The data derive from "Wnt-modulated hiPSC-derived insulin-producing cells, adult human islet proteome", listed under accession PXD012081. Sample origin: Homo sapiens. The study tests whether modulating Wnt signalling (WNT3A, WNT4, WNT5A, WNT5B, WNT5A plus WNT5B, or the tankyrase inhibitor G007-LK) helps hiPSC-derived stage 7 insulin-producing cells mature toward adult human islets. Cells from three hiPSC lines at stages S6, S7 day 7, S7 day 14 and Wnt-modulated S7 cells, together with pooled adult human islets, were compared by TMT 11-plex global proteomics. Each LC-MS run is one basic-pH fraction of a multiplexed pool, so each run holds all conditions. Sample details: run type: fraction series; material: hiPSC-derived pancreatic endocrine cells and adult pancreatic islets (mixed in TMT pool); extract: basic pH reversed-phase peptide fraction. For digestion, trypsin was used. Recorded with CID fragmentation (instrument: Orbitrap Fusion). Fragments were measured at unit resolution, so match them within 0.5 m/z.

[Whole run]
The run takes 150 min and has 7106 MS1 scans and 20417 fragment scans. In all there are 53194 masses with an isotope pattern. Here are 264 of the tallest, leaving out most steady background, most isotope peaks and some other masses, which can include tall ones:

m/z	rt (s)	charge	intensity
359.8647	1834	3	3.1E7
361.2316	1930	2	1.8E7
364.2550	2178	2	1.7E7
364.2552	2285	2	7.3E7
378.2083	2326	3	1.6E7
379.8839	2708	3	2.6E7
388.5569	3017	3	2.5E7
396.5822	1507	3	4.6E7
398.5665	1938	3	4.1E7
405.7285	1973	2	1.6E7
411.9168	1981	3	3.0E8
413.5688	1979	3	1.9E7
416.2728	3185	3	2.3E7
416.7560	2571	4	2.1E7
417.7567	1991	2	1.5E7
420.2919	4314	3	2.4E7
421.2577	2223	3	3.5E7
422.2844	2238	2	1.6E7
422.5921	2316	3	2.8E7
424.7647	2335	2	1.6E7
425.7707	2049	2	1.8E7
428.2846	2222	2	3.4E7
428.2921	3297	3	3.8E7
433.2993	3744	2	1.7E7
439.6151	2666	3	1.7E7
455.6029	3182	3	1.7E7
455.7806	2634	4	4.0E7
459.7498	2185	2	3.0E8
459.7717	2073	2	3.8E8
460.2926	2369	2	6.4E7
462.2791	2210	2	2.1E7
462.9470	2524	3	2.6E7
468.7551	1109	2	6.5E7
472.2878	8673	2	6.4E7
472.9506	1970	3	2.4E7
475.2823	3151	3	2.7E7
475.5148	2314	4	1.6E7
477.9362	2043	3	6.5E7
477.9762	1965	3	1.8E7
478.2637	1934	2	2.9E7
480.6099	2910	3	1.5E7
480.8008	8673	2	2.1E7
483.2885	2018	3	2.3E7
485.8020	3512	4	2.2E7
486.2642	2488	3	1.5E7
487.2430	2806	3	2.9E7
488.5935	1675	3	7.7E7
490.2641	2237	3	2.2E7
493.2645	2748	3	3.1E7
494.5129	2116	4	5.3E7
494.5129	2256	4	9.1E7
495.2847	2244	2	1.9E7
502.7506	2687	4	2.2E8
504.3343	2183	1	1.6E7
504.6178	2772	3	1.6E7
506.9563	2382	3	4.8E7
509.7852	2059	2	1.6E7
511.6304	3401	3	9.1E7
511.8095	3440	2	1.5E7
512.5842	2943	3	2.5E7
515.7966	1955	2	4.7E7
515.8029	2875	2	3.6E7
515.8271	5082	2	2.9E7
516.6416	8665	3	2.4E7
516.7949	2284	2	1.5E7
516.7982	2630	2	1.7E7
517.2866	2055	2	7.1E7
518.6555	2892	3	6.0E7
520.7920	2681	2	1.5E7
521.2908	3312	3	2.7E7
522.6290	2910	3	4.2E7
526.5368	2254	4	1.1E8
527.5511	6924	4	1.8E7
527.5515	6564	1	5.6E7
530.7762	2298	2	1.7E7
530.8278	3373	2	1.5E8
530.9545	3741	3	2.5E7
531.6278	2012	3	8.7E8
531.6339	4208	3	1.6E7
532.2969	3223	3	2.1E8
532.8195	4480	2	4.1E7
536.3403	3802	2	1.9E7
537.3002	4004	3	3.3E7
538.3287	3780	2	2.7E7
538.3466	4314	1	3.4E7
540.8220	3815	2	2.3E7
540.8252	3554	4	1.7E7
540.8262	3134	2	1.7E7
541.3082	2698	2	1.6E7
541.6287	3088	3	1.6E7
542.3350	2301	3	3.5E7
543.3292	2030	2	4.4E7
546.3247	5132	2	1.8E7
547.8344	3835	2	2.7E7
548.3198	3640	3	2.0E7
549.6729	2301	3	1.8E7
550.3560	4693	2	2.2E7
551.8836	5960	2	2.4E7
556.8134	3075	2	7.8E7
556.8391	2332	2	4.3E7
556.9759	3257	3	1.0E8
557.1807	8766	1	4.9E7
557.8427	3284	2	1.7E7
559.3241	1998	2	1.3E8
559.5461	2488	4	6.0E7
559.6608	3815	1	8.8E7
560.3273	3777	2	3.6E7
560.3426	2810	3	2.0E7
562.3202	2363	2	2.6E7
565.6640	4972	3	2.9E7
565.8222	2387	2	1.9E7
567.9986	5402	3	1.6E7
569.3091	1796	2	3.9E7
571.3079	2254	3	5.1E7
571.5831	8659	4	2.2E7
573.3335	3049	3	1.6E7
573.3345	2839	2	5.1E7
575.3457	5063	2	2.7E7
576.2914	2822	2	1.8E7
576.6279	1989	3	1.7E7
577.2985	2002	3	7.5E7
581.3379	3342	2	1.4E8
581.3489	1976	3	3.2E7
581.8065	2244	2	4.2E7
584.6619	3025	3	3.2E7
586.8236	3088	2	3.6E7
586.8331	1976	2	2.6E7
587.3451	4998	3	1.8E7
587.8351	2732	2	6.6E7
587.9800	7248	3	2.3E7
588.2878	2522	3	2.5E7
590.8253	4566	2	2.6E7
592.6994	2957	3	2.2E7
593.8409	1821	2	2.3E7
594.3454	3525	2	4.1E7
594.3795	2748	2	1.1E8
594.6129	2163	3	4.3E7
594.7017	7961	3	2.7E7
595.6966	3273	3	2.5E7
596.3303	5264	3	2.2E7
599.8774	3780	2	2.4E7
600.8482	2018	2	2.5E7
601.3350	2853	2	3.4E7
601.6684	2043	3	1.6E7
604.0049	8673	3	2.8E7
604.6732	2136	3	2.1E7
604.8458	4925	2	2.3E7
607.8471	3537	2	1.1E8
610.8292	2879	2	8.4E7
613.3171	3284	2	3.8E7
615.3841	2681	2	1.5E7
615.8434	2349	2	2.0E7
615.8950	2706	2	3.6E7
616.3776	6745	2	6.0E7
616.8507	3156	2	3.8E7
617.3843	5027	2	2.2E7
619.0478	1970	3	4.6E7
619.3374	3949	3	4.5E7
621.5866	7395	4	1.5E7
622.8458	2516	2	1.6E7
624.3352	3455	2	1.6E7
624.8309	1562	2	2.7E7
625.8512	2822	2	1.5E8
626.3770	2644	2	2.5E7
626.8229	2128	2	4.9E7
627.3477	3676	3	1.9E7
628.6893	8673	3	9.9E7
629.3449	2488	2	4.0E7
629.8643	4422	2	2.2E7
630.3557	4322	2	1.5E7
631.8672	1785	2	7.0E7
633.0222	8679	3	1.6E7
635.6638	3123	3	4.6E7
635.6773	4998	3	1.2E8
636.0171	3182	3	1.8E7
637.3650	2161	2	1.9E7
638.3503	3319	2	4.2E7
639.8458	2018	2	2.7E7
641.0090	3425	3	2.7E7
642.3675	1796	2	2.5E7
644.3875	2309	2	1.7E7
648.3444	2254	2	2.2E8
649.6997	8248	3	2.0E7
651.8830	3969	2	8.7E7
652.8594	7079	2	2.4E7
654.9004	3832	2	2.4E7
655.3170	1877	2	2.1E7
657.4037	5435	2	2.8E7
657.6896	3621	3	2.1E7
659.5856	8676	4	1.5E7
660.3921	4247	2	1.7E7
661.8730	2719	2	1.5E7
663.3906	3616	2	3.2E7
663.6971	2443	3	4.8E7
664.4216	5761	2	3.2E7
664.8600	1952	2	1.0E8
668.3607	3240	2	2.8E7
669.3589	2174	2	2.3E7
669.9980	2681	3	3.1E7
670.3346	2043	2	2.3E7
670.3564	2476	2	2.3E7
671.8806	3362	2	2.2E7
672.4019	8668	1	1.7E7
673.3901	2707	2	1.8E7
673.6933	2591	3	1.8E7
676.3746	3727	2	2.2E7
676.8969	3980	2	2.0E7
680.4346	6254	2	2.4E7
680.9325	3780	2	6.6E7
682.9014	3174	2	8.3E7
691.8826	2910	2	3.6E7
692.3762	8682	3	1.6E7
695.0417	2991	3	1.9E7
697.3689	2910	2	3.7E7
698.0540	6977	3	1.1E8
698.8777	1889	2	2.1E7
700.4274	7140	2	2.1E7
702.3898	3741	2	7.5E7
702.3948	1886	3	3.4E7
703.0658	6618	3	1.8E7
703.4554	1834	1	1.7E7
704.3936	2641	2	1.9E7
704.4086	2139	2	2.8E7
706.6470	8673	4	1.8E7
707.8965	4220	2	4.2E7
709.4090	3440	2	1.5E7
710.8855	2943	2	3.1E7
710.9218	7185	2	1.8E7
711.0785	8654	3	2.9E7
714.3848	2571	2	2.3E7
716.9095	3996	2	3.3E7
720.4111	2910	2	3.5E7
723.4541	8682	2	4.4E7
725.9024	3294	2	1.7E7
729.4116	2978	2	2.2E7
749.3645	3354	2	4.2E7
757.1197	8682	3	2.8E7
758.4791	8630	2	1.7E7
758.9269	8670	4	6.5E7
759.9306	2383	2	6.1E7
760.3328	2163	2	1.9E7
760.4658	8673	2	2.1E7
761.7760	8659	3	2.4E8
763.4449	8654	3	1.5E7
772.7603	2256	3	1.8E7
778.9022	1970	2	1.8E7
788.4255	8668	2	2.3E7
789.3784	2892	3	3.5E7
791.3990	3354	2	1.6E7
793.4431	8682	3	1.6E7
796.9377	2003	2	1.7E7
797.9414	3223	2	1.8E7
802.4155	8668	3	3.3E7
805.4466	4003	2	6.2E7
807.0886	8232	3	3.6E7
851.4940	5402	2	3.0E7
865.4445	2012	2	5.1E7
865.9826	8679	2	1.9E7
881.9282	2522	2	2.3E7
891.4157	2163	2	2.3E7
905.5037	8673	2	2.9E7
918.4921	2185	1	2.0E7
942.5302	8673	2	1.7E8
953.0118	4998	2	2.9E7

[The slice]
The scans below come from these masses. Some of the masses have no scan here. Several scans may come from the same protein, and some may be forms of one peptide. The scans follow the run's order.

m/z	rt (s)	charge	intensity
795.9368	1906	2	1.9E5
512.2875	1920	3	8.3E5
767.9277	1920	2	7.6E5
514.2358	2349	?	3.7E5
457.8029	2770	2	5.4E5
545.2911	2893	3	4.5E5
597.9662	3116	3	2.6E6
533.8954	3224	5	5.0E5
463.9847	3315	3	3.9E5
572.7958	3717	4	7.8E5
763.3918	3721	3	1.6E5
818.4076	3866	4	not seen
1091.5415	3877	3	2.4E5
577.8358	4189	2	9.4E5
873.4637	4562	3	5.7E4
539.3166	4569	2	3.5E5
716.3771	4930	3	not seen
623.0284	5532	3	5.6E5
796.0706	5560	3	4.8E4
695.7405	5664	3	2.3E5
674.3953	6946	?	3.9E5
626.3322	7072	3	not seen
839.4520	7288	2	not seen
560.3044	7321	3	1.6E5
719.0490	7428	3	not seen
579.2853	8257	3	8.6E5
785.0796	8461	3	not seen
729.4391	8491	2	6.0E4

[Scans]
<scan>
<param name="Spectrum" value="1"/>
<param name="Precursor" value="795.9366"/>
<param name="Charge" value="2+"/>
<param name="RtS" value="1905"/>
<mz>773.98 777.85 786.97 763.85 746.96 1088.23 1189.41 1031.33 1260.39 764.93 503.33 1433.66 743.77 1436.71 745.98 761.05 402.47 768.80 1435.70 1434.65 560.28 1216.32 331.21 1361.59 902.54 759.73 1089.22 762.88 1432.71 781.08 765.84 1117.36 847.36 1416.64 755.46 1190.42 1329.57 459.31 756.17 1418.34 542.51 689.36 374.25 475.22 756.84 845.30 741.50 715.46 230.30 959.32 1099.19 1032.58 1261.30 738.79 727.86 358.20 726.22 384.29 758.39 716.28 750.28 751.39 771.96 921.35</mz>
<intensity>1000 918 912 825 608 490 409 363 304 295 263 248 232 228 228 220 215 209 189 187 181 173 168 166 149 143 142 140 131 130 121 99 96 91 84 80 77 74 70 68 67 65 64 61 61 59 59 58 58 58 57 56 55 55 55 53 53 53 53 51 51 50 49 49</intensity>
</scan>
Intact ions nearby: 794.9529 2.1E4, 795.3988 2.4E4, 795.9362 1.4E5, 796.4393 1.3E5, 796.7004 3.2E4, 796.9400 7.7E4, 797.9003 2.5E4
First choice: [TMT6plex]-TATGPSTGGGTVISR, 99%
Peak annotations: {"b1": 331.21, "a3": 475.22, "b3": 503.33, "b4": 560.28, "y7": 689.36, "b6-H2O": 726.22, "y8": 745.98, "parent-H2O++": 786.97, "b7": 845.30, "y9": 847.36, "b9": 959.32, "y11": 1031.33, "y12": 1088.23, "y12 13C": 1089.22, "b11-H2O": 1099.19, "b11": 1117.36, "y13": 1189.41, "y13 13C": 1190.42, "b12": 1216.32, "y14": 1260.39, "y14 13C": 1261.30, "b13": 1329.57, "b14": 1416.64}

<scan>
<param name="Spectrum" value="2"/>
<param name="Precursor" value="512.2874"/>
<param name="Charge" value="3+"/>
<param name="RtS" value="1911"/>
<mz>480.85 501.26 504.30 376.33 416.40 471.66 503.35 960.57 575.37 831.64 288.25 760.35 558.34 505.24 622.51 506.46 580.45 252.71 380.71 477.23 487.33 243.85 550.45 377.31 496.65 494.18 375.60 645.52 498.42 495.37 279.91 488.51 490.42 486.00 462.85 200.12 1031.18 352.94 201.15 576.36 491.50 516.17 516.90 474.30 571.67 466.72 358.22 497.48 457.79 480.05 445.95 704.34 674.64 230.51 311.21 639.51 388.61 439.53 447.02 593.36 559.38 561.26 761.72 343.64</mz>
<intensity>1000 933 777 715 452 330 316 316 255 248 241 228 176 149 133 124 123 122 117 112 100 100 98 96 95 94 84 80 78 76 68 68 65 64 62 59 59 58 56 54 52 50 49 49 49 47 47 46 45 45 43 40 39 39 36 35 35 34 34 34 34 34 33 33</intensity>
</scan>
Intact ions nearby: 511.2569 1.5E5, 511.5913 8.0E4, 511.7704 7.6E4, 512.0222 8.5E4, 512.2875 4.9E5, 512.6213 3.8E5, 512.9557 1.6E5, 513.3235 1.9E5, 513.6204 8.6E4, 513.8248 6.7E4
First choice: [TMT6plex]-QLSSDAEAQK[TMT6plex], 99%
Peak annotations: {"y2++": 252.71, "y3++": 288.25, "b1": 358.22, "y1": 376.33, "y1 13C": 377.31, "b5++": 380.71, "b6++": 416.40, "y6++": 445.95, "b7-H2O++ or b2": 471.66, "b7++": 480.85, "y2-NH3": 487.33, "y2": 504.30, "y2 13C": 505.24, "b3": 558.34, "b3 13C": 559.38, "y3": 575.37, "y3 13C": 576.36, "b9++ or y9-H2O++": 580.45, "b4": 645.52, "y4": 704.34, "b5": 760.35, "b6": 831.64, "b7": 960.57}

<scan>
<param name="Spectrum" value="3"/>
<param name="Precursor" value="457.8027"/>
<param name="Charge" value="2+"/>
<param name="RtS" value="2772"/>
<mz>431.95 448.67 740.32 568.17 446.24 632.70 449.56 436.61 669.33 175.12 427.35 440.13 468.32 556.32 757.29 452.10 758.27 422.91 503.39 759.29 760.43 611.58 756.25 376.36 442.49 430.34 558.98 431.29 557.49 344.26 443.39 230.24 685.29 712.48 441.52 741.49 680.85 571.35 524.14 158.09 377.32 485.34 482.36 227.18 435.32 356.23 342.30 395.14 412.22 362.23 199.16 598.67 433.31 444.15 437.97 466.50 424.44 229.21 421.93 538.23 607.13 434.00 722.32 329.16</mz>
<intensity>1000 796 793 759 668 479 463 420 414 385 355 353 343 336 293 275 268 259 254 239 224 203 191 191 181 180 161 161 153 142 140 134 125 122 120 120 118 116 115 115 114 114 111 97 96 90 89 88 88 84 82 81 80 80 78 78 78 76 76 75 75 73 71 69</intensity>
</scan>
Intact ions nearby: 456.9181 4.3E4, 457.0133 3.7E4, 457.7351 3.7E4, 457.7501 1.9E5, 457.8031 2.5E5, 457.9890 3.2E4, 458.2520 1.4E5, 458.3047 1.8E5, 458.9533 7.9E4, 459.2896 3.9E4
First choice: unassigned

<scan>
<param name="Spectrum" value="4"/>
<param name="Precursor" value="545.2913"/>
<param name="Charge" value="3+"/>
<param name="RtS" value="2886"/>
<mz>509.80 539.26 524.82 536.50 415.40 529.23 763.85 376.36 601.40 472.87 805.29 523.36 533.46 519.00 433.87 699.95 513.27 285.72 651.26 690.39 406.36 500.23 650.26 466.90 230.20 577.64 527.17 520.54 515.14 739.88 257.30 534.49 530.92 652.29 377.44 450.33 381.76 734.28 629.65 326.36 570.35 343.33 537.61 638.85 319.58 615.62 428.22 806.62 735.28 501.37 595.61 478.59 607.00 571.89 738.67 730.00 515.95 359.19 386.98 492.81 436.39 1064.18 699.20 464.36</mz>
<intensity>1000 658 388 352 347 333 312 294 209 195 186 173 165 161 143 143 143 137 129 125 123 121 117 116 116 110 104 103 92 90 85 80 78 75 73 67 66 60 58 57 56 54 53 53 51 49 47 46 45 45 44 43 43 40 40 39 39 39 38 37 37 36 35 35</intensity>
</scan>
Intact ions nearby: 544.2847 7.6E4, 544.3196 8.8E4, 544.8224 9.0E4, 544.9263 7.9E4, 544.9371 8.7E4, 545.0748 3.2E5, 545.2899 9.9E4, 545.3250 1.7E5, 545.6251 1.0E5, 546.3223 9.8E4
First choice: [TMT6plex]-EAFLN[Deamidated]GSDGHK[TMT6plex], 99%
Peak annotations: {"y2++": 257.30, "y3++": 285.72, "y4++": 343.33, "y1": 376.36, "y1 13C": 377.44, "y5++": 386.98, "y6-H2O++": 406.36, "y6++": 415.40, "y7++": 472.87, "y2": 513.27, "y8++": 529.23, "parent-H2O+++": 539.26, "y3": 570.35, "b4": 690.39, "b5": 805.29}

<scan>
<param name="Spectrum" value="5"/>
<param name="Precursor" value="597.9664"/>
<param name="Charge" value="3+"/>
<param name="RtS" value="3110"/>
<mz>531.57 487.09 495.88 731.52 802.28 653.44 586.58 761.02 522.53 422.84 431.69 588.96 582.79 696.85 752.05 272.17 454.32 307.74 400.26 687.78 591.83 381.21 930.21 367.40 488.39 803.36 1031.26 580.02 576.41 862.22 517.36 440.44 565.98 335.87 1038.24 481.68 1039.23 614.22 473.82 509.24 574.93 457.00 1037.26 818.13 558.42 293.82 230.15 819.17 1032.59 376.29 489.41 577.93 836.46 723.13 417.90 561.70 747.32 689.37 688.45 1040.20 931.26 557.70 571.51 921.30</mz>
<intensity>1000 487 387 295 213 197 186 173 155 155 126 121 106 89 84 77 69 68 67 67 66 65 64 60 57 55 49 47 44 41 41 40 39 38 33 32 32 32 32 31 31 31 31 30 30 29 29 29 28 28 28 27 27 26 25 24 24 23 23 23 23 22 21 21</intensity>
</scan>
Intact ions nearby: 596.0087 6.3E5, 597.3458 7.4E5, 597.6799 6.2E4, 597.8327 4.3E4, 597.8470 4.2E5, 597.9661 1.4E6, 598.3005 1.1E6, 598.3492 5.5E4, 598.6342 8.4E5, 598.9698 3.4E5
First choice: [TMT6plex]-SHC[Carbamidomethyl]FTQAMLSQPR, 99%
Peak annotations: {"y2": 272.17, "y3": 400.26, "b5-H2O++": 422.84, "b5++": 431.69, "b2": 454.32, "y4": 487.09, "b6++": 495.88, "b7-H2O++ or b7-NH3++": 522.53, "b7++": 531.57, "b3": 614.22, "b9++": 653.44, "b10++": 696.85, "y6": 731.52, "b11-H2O++": 752.05, "b11++": 761.02, "y7": 802.28, "y7 13C": 803.36, "b5": 862.22}

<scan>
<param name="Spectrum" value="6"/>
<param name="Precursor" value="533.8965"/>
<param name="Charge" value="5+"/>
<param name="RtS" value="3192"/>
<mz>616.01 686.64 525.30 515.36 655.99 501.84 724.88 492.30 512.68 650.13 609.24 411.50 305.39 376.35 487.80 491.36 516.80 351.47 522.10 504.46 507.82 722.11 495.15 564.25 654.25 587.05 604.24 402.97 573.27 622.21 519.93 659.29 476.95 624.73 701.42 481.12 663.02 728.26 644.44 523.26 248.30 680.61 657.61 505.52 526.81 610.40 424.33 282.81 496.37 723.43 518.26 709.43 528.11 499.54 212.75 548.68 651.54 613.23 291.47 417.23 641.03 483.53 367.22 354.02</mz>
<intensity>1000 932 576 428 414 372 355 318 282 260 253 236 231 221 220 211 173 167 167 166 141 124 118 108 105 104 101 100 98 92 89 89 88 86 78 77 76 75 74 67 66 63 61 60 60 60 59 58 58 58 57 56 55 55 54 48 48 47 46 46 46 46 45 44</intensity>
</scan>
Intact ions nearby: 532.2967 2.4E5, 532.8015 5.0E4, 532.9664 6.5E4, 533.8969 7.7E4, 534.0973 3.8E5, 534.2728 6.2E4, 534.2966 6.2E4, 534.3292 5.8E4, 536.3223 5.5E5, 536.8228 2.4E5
First choice: [TMT6plex]-HGANPDLRDEDGK[TMT6plex]TPLDK[TMT6plex], 99%
Peak annotations: {"b4++": 305.39, "y4++": 351.47, "b1": 367.22, "y1": 376.35, "b6++": 411.50, "b2": 424.33, "y9+++": 487.80, "y2": 491.36, "b3": 495.15, "y3": 604.24, "b4": 609.24, "b4 13C": 610.40, "y12+++": 616.01, "b13+++": 622.21, "y13+++": 654.25, "b14+++": 655.99, "y14+++": 686.64, "y4": 701.42, "y15+++ or b11++": 724.88}

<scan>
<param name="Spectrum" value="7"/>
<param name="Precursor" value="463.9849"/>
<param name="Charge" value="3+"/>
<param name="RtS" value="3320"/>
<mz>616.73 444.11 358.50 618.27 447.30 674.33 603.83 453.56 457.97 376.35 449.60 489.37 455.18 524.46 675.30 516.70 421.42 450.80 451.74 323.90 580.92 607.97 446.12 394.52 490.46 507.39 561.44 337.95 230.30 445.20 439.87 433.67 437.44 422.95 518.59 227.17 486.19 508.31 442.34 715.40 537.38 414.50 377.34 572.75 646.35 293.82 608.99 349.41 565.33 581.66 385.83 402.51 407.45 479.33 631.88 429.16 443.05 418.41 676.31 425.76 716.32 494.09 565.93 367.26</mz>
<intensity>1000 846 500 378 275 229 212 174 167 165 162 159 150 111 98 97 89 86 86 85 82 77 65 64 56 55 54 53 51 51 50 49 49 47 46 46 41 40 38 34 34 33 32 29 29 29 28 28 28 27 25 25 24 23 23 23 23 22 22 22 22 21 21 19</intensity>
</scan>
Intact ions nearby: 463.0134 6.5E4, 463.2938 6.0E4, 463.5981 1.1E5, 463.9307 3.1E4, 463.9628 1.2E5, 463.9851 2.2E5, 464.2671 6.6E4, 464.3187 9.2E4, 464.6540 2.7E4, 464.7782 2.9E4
First choice: [TMT6plex]-IFLLAARK[TMT6plex], 85%; or [TMT6plex]-LALFLARK[TMT6plex], 5%
Peak annotations (top candidate): {"y1-H2O or b4++": 358.50, "y1": 376.35, "y1 13C": 377.34, "y7++": 524.46}

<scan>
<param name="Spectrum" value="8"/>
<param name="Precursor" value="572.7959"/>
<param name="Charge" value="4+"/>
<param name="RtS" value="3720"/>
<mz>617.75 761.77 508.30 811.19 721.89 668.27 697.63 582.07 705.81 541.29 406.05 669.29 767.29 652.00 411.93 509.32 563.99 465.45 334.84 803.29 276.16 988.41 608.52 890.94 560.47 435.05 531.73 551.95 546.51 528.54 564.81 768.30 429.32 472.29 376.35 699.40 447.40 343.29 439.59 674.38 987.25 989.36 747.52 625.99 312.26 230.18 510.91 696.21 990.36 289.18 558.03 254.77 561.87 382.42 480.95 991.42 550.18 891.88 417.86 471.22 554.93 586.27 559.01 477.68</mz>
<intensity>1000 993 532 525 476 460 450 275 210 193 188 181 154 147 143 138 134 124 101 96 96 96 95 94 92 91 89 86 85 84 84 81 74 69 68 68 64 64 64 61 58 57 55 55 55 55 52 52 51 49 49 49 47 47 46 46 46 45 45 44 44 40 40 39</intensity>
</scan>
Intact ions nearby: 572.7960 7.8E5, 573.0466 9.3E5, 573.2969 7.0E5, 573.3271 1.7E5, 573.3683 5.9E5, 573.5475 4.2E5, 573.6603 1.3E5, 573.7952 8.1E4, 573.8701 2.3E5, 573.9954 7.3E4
First choice: [TMT6plex]-VREVFGSGTAC[Carbamidomethyl]QVC[Carbamidomethyl]PVHR, 99%
Peak annotations: {"y4++": 254.77, "y2": 312.26, "y5++": 334.84, "y4": 508.30, "y4 13C": 509.32, "y8++": 528.54, "b8++": 531.73, "y9++": 563.99, "b9++": 582.07, "a3": 586.27, "b10-H2O++": 608.52, "b10++": 617.75, "y5": 668.27, "y5 13C": 669.29, "b11++": 697.63, "y13-H2O++ or b17+++": 705.81, "b12++": 761.77, "y6": 767.29, "y6 13C": 768.30, "b13++": 811.19, "b14++": 890.94}

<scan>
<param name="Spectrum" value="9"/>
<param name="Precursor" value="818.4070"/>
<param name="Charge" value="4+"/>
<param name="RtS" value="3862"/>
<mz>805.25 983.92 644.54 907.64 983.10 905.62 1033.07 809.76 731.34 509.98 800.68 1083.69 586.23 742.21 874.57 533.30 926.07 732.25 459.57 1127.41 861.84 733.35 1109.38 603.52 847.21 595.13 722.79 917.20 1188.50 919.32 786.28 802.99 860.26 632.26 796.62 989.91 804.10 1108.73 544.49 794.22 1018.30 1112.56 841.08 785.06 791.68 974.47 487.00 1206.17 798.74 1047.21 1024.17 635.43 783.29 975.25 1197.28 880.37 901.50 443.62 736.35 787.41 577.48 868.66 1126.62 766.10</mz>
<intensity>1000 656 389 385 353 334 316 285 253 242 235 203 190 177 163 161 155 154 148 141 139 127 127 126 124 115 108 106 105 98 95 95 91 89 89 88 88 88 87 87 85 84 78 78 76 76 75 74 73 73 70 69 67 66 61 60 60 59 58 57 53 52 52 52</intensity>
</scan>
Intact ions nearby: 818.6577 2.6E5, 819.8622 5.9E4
First choice: [TMT6plex]-NVC[Carbamidomethyl]EQGTSTVDQNFGK[TMT6plex]QDATVQTER, 99%
Peak annotations: {"y4": 533.30, "b3-NH3": 586.23, "y5": 632.26, "y12++": 805.25, "y21+++": 847.21, "b5": 860.26, "y13++": 861.84, "y8-H2O": 901.50, "b14++": 905.62, "y14-H2O++ or b6": 917.20, "y8": 919.32, "y14++": 926.07, "y15-H2O++": 974.47, "y15++": 983.92, "b7": 1018.30, "y16-H2O++": 1024.17, "y16++": 1033.07, "y17++": 1083.69, "b16++": 1112.56, "y18++": 1127.41, "b9-H2O": 1188.50, "y20-H2O++": 1197.28, "y20++": 1206.17}

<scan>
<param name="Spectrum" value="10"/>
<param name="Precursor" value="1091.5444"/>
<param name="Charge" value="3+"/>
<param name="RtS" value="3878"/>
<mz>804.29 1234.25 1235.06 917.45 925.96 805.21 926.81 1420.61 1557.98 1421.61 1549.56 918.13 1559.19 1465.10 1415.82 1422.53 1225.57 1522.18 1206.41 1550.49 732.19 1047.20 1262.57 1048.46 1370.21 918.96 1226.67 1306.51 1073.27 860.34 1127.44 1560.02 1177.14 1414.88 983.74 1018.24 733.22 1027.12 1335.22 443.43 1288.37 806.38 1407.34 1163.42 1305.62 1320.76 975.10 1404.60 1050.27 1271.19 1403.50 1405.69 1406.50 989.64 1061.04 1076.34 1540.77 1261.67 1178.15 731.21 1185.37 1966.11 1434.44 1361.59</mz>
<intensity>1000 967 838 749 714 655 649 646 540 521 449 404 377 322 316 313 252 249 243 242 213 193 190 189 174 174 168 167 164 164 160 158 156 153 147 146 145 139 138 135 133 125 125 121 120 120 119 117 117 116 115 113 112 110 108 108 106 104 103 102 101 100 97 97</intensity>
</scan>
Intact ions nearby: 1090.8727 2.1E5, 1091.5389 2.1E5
First choice: [TMT6plex]-NVC[Carbamidomethyl]EQGTSTVDQN[Deamidated]FGK[TMT6plex]QDATVQTER picked at isotope +1, 55%; or [TMT6plex]-NVC[Carbamidomethyl]EQGTSTVDQNFGK[TMT6plex]Q[Deamidated]DATVQTER picked at isotope +1, 20%; or [TMT6plex]-NVC[Carbamidomethyl]EQGTSTVDQNFGK[TMT6plex]QDATVQTER picked at isotope +2, 10%
Peak annotations (top candidate): {"y11++": 731.21, "b4": 732.19, "y7": 804.29, "y7 13C": 805.21, "b5": 860.34, "b6": 917.45, "y15-H2O++": 975.10, "y15++": 983.74, "b7": 1018.24, "y9": 1047.20, "y18++": 1127.44, "b17++": 1177.14, "b9 or y20++": 1206.41, "b18-H2O++": 1225.57, "b18++": 1234.25, "b10": 1305.62, "b20++": 1320.76, "y22++": 1335.22, "b21-NH3++ or b21-H2O++": 1361.59, "b21++": 1370.21, "b11-NH3": 1403.50, "y10": 1404.60, "y10 13C": 1405.69, "y23++": 1414.88, "b11": 1420.61, "b11 13C": 1421.61, "b22++": 1434.44, "y24++": 1465.10, "b24++": 1549.56}

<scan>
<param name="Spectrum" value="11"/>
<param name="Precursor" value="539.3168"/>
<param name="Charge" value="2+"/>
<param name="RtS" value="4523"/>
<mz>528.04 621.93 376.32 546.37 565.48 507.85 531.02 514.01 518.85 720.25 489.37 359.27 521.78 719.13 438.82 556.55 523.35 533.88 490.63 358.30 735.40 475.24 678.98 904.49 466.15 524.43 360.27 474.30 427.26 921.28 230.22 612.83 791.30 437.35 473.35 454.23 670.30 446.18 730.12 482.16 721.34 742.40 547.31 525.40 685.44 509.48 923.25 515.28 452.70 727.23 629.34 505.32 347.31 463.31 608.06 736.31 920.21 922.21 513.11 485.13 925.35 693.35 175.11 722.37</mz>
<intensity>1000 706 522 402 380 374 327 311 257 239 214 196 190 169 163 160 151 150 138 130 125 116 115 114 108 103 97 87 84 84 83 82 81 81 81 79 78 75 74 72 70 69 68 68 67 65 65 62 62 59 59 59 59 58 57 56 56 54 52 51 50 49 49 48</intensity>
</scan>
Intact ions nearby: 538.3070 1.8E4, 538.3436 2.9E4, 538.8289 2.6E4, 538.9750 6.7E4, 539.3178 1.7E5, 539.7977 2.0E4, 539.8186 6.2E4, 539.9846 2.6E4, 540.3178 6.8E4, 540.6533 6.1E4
First choice: [TMT6plex]-LFNDAIR, 90%
Peak annotations: {"y1": 175.11, "y3": 359.27, "y4": 474.30, "y6": 735.40, "y6 13C": 736.31}

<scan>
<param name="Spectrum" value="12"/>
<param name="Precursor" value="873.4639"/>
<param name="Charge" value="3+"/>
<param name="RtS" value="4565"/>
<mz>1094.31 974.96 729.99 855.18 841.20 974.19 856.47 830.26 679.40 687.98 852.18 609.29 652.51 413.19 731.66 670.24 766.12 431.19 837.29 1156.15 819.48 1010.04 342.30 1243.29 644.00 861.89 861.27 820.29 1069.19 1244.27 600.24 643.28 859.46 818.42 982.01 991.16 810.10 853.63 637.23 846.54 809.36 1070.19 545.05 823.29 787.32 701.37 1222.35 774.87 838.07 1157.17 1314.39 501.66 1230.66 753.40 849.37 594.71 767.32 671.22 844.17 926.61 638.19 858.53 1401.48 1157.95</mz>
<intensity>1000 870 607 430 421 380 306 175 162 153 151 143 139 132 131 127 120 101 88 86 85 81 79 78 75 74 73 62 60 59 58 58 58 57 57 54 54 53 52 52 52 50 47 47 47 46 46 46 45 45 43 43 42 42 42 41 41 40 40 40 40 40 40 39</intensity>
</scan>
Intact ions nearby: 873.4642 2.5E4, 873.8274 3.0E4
First choice: [TMT6plex]-K[TMT6plex]ITLSSQSASSSSEEGYLER picked at isotope +1, 99%
Peak annotations: {"b7++": 609.29, "y5": 637.23, "b8++": 652.51, "b9++": 687.98, "y13++": 701.37, "b10++": 731.66, "y6": 766.12, "y6 13C": 767.32, "b11++": 774.87, "b12++": 818.42, "y16++": 852.18, "b13++": 861.89, "b14++": 926.61, "y9": 1069.19, "y9 13C": 1070.19, "y10": 1156.15, "y10 13C": 1157.17, "y11": 1243.29, "y11 13C": 1244.27, "y12": 1314.39, "y13": 1401.48}

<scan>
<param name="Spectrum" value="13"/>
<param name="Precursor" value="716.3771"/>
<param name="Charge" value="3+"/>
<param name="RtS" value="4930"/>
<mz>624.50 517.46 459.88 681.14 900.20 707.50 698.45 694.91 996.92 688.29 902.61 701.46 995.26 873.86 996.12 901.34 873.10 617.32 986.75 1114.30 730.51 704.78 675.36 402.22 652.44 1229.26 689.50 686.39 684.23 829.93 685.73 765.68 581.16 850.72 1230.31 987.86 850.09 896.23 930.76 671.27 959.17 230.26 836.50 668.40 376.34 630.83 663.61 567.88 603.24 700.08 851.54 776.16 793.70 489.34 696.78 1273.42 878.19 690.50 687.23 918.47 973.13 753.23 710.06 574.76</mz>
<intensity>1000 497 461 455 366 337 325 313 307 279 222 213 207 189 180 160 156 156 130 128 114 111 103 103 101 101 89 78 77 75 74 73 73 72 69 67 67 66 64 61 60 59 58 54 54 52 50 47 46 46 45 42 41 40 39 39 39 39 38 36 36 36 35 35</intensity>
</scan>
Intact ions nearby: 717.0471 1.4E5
First choice: [TMT6plex]-GDSGAAPDVDDK[TMT6plex]LC[Carbamidomethyl]LR, 99%
Peak annotations: {"b2": 402.22, "y5++": 459.88, "b3": 489.34, "y6++": 517.46, "y7++": 574.76, "b5": 617.32, "y8++": 624.50, "b6": 688.29, "y10++": 730.51, "y13++": 829.93, "y14++": 873.86, "b8": 900.20, "b8 13C": 901.34, "y5": 918.47, "b15++": 986.75, "b10": 1114.30, "b11": 1229.26, "b11 13C": 1230.31}

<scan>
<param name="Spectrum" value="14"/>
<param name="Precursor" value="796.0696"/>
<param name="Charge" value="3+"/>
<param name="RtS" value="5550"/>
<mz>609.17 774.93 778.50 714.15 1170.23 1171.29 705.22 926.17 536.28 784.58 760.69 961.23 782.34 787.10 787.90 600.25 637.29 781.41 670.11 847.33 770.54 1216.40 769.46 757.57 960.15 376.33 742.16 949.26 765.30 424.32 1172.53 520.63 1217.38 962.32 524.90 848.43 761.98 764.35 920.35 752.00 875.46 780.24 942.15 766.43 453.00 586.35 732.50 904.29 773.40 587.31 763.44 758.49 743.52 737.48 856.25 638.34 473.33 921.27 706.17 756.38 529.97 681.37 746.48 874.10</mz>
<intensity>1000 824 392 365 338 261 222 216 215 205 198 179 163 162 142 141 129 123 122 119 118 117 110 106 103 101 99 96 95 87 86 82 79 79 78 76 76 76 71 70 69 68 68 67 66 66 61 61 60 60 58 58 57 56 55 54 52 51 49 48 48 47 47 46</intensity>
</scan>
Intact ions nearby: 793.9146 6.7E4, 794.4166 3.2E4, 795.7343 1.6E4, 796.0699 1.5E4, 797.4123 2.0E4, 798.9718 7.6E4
First choice: [TMT6plex]-SDPDGGDSPLPASGGPLTC[Carbamidomethyl]K[TMT6plex], 99%
Peak annotations: {"y5++": 424.32, "y2": 536.28, "y10++": 609.17, "y3": 637.29, "y3 13C": 638.34, "b12++": 670.11, "y12++": 714.15, "b14++": 742.16, "y13++": 757.57, "b15++": 770.54, "y5": 847.33, "y5 13C": 848.43, "b17++": 875.46, "y6": 904.29, "b18++": 926.17, "b8-H2O": 942.15, "b8": 960.15, "y7": 961.23, "y7 13C": 962.32, "b10": 1170.23, "b10 13C": 1171.29, "y10": 1216.40, "y10 13C": 1217.38}

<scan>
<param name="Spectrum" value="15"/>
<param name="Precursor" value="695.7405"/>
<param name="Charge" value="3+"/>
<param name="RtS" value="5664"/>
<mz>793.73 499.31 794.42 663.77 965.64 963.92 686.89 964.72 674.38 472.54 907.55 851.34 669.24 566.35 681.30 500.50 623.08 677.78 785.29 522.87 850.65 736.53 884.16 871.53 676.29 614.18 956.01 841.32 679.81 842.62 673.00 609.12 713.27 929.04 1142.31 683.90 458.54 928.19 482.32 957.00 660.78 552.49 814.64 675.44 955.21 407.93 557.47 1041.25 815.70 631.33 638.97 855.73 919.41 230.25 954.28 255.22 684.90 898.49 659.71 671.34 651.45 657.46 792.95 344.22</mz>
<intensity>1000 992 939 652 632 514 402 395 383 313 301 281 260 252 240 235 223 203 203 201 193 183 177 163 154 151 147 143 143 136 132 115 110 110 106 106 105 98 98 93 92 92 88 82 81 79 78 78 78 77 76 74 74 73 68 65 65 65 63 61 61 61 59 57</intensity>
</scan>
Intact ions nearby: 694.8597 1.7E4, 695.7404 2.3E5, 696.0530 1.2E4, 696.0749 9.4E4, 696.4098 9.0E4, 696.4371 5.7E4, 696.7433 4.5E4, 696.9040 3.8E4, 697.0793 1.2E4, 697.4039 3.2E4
First choice: [TMT6plex]-NLK[TMT6plex]ETSLQVDNLPR, 99%
Peak annotations: {"y2-NH3": 255.22, "b1": 344.22, "b3++": 407.93, "b4++": 472.54, "y4-NH3": 482.32, "y4": 499.31, "y4 13C": 500.50, "b5++": 522.87, "b6++": 566.35, "y5": 614.18, "b7++": 623.08, "b8++": 686.89, "y6": 713.27, "b9++": 736.53, "b10++": 793.73, "b3": 814.64, "y7": 841.32, "b11++": 851.34, "y13++": 871.53, "b12-H2O++": 898.49, "b12++": 907.55, "b13++": 956.01}

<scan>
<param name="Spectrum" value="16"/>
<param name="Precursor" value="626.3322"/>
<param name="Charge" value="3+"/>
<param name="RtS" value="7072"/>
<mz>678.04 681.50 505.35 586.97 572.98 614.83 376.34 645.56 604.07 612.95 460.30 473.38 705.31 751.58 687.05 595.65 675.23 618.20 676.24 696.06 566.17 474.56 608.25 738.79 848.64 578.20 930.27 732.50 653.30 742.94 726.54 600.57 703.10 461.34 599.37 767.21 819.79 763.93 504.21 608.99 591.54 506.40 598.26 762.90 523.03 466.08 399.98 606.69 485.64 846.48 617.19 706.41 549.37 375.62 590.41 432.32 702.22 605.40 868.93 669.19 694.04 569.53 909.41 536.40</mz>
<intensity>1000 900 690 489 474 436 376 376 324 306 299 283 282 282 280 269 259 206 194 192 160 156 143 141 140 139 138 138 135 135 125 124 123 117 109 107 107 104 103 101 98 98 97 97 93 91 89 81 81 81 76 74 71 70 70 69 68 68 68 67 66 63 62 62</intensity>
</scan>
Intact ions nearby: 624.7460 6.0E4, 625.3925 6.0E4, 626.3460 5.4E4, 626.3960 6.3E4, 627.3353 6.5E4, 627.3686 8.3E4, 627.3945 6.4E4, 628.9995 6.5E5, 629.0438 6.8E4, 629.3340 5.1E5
First choice: [TMT6plex]-FFENYNQSLEK[TMT6plex], 99%
Peak annotations: {"y1": 376.34, "y2": 505.35, "y2 13C": 506.40, "b6++": 523.03, "b7++": 586.97, "y8++": 612.95, "y3": 618.20, "b3": 653.30, "b9++": 687.05, "y4": 705.31, "y4 13C": 706.41, "b4": 767.21}

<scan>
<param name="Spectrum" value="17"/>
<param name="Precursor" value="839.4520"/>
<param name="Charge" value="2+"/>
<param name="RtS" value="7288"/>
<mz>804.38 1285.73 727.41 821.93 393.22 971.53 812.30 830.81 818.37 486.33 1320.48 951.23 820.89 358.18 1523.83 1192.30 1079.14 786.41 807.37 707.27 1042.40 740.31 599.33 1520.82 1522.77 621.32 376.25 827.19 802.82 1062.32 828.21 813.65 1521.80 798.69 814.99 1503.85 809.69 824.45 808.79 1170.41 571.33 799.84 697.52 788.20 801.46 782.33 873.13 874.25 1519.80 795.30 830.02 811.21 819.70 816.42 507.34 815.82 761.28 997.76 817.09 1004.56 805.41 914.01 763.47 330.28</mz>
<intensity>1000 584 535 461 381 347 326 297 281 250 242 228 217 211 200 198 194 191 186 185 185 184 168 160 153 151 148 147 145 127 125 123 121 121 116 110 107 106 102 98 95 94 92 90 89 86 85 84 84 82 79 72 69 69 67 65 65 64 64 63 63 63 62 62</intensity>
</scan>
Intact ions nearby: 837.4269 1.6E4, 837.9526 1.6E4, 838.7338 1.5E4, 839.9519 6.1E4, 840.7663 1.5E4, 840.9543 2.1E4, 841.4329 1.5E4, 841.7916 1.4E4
First choice: [TMT6plex]-QQLQLMAQDAFR, 99%
Peak annotations: {"a1": 330.28, "b1": 358.18, "y3-NH3": 376.25, "y3": 393.22, "b2": 486.33, "a3": 571.33, "b3": 599.33, "y6": 707.27, "b4": 727.41, "y8": 951.23, "b6": 971.53, "b7": 1042.40, "b9": 1285.73, "y11": 1320.48, "b11": 1503.85}

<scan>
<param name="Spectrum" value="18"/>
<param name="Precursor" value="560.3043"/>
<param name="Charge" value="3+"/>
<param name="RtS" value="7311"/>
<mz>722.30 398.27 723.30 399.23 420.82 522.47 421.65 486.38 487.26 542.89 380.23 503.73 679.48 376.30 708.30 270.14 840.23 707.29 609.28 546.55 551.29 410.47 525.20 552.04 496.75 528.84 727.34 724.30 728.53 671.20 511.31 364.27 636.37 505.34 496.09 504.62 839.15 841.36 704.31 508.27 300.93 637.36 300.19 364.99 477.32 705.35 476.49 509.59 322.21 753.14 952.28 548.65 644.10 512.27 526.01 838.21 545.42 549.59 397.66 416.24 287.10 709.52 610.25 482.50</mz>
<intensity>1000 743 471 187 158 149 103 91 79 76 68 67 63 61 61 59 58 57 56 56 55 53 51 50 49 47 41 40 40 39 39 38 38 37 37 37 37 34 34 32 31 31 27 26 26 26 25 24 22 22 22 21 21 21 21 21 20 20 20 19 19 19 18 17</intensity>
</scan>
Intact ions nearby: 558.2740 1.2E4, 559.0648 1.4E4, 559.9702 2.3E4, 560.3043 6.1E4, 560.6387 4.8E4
First choice: [TMT6plex]-QQLQLMAQDAFR picked at isotope +1, 90%
Peak annotations: {"y2": 322.21, "b5++": 420.82, "b6++ or b2": 486.38, "y4": 508.27, "y5": 636.37, "y6": 707.29, "b4": 727.34, "y7": 838.21}

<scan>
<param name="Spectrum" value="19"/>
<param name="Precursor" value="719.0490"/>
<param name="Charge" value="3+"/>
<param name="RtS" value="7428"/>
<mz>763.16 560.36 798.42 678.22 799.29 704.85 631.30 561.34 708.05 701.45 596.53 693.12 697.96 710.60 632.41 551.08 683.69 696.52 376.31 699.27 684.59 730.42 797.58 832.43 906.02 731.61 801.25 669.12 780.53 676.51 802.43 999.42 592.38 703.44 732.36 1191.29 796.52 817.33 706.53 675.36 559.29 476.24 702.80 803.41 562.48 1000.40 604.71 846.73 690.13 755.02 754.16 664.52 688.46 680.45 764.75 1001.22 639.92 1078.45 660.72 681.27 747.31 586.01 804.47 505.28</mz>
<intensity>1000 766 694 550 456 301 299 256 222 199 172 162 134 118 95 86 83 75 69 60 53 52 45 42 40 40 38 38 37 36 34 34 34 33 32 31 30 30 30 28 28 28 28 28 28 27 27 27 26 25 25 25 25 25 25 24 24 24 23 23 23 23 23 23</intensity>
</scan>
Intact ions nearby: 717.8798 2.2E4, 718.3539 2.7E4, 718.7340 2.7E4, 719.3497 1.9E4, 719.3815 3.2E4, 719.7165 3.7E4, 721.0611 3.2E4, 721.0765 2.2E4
First choice: [TMT6plex]-LAGDAC[Carbamidomethyl]TC[Carbamidomethyl]LYAVAPSK[TMT6plex], 99%
Peak annotations: {"y1": 376.31, "y3": 560.36, "y3 13C": 561.34, "b9++": 596.53, "y4": 631.30, "y4 13C": 632.41, "b10++": 678.22, "y5": 730.42, "b12++": 763.16, "b13++": 798.42, "b6": 817.33, "b8": 1078.45}

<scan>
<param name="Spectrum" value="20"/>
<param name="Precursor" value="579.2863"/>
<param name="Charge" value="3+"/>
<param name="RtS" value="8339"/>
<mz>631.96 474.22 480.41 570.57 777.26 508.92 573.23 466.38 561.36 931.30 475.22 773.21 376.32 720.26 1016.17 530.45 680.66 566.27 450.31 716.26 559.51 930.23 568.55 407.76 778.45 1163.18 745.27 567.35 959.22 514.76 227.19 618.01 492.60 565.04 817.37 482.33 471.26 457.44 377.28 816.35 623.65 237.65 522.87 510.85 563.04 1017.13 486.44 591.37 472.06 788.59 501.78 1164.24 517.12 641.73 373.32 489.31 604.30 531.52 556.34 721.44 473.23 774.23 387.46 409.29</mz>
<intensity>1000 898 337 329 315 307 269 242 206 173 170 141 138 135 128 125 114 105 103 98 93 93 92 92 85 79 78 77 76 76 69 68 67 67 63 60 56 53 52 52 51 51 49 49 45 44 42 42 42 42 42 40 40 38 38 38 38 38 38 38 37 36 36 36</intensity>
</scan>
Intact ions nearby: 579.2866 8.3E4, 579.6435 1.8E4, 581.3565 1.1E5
First choice: [TMT6plex]-NWGEGWGFVPSDR, 99%
Peak annotations: {"y4++": 237.65, "y4": 474.22, "y4 13C": 475.22, "b6++": 480.41, "y8++": 482.33, "b7++": 508.92, "y9++": 510.85, "b2": 530.45, "b2 13C": 531.52, "y10-H2O++": 566.27, "y5": 573.23, "b9++": 631.96, "b10++": 680.66, "b4": 716.26, "y6": 720.26, "y6 13C": 721.44, "b5": 773.21, "b5 13C": 774.23, "y7": 777.26, "y7 13C": 778.45, "b6": 959.22, "b7": 1016.17, "b7 13C": 1017.13}

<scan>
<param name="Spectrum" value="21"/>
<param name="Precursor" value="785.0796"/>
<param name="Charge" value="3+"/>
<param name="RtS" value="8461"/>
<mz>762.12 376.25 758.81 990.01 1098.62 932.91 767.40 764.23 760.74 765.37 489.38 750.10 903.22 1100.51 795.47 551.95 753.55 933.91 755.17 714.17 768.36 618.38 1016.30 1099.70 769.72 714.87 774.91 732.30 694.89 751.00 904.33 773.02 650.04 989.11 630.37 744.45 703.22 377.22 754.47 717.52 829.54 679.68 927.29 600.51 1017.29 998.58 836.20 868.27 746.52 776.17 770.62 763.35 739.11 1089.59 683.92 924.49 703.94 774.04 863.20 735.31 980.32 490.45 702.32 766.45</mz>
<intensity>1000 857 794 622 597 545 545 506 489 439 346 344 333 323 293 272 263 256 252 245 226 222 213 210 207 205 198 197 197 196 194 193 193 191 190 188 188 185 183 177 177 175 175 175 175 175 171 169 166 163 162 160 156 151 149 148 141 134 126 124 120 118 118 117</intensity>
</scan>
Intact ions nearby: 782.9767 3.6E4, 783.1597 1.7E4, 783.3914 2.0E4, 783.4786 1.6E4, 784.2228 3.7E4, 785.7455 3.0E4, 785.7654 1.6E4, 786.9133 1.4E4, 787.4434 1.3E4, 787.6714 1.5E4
First choice: [TMT6plex]-SEALSSVLDQEEAM[Oxidation]EIK[TMT6plex], 99%
Peak annotations: {"y1": 376.25, "y1 13C": 377.22, "y2": 489.38, "y2 13C": 490.45, "y3": 618.38, "b4 or b10++": 630.37, "b11++": 694.89, "y4": 765.37, "y4 13C": 766.45, "b14++": 868.27, "b15++": 932.91}

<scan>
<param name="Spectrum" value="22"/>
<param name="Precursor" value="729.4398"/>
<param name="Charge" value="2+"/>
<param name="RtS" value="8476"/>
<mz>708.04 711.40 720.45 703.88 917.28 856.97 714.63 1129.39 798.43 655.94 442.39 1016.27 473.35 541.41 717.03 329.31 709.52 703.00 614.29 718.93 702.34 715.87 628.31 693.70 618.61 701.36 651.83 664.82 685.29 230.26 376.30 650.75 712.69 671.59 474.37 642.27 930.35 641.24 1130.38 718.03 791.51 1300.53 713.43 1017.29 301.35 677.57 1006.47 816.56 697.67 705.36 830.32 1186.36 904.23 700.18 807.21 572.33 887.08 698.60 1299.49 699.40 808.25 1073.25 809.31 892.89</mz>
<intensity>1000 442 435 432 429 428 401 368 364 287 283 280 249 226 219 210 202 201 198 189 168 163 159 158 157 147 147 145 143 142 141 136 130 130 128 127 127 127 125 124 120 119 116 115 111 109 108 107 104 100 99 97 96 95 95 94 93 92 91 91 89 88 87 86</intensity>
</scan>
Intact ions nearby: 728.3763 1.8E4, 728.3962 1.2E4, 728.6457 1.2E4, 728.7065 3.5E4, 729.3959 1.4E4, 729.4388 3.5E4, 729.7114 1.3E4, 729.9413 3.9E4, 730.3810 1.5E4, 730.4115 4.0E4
First choice: [TMT6plex]-VLVSGASMVLPR, 99%
Peak annotations: {"a1": 301.35, "b1": 329.31, "b2": 442.39, "b3": 541.41, "b4": 628.31, "b5": 685.29, "y6": 702.34, "parent-H2O++": 720.45, "y8": 830.32, "y9": 917.28, "y11": 1129.39, "y11 13C": 1130.38}

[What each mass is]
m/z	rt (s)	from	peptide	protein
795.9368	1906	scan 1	[TMT6plex]-TATGPSTGGGTVISR	ZNF687
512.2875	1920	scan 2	[TMT6plex]-QLSSDAEAQK[TMT6plex]	TP53BP1
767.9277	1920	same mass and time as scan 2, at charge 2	[TMT6plex]-QLSSDAEAQK[TMT6plex]	TP53BP1
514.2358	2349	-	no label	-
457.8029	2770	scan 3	no label	-
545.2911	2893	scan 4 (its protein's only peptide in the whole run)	[TMT6plex]-EAFLN[Deamidated]GSDGHK[TMT6plex]	CADM4 (rests on one peptide)
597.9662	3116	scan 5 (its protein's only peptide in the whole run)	[TMT6plex]-SHC[Carbamidomethyl]FTQAMLSQPR	PEMT (rests on one peptide)
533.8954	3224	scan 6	[TMT6plex]-HGANPDLRDEDGK[TMT6plex]TPLDK[TMT6plex]	HECTD1
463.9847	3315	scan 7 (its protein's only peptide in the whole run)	[TMT6plex]-IFLLAARK[TMT6plex]	TULP3 (rests on one peptide)
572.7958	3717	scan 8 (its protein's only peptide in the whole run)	[TMT6plex]-VREVFGSGTAC[Carbamidomethyl]QVC[Carbamidomethyl]PVHR	BCAT2 (rests on one peptide)
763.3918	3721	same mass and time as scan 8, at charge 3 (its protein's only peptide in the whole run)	[TMT6plex]-VREVFGSGTAC[Carbamidomethyl]QVC[Carbamidomethyl]PVHR	BCAT2 (rests on one peptide)
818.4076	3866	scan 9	[TMT6plex]-NVC[Carbamidomethyl]EQGTSTVDQNFGK[TMT6plex]QDATVQTER	TP53BP1
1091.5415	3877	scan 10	[TMT6plex]-NVC[Carbamidomethyl]EQGTSTVDQN[Deamidated]FGK[TMT6plex]QDATVQTER picked at isotope +1 (uncertain)	TP53BP1
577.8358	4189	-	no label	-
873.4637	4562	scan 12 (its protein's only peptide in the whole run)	[TMT6plex]-K[TMT6plex]ITLSSQSASSSSEEGYLER picked at isotope +1	KAT6A (rests on one peptide)
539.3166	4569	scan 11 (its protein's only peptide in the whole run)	[TMT6plex]-LFNDAIR	RABL2A (or a close relative) (rests on one peptide)
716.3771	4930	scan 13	[TMT6plex]-GDSGAAPDVDDK[TMT6plex]LC[Carbamidomethyl]LR	TP53BP1
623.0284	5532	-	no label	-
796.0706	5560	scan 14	[TMT6plex]-SDPDGGDSPLPASGGPLTC[Carbamidomethyl]K[TMT6plex]	ZNF687
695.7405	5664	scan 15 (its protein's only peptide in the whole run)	[TMT6plex]-NLK[TMT6plex]ETSLQVDNLPR	CNTNAP5 (rests on one peptide)
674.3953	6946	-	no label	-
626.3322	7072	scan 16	[TMT6plex]-FFENYNQSLEK[TMT6plex]	SKIC3
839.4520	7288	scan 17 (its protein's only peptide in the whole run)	[TMT6plex]-QQLQLMAQDAFR	DAXX (rests on one peptide)
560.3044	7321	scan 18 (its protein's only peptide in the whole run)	[TMT6plex]-QQLQLMAQDAFR picked at isotope +1	DAXX (rests on one peptide)
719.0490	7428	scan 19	[TMT6plex]-LAGDAC[Carbamidomethyl]TC[Carbamidomethyl]LYAVAPSK[TMT6plex]	SKIC3
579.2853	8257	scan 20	[TMT6plex]-NWGEGWGFVPSDR	AMY2A
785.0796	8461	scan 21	[TMT6plex]-SEALSSVLDQEEAM[Oxidation]EIK[TMT6plex]	TP53BP1
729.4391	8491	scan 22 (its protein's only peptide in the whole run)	[TMT6plex]-VLVSGASMVLPR	PIGO (rests on one peptide)

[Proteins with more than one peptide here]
- Scans 1 and 14: 2 peptides of Zinc finger protein 687 (ZNF687, Q8N1G0). These scans cover residues 478-492 and 1184-1203 of its 1237 residues.
- Scans 2, 9, 10, 13 and 21: 4 peptides of TP53-binding protein 1 (TP53BP1, Q12888). These scans cover residues 635-651, 874-883, 973-988 and 1176-1200 of its 1972 residues.
- Scans 16 and 19: 2 peptides of Superkiller complex protein 3 (SKIC3, Q6PGP7). These scans cover residues 719-734 and 1316-1326 of its 1564 residues.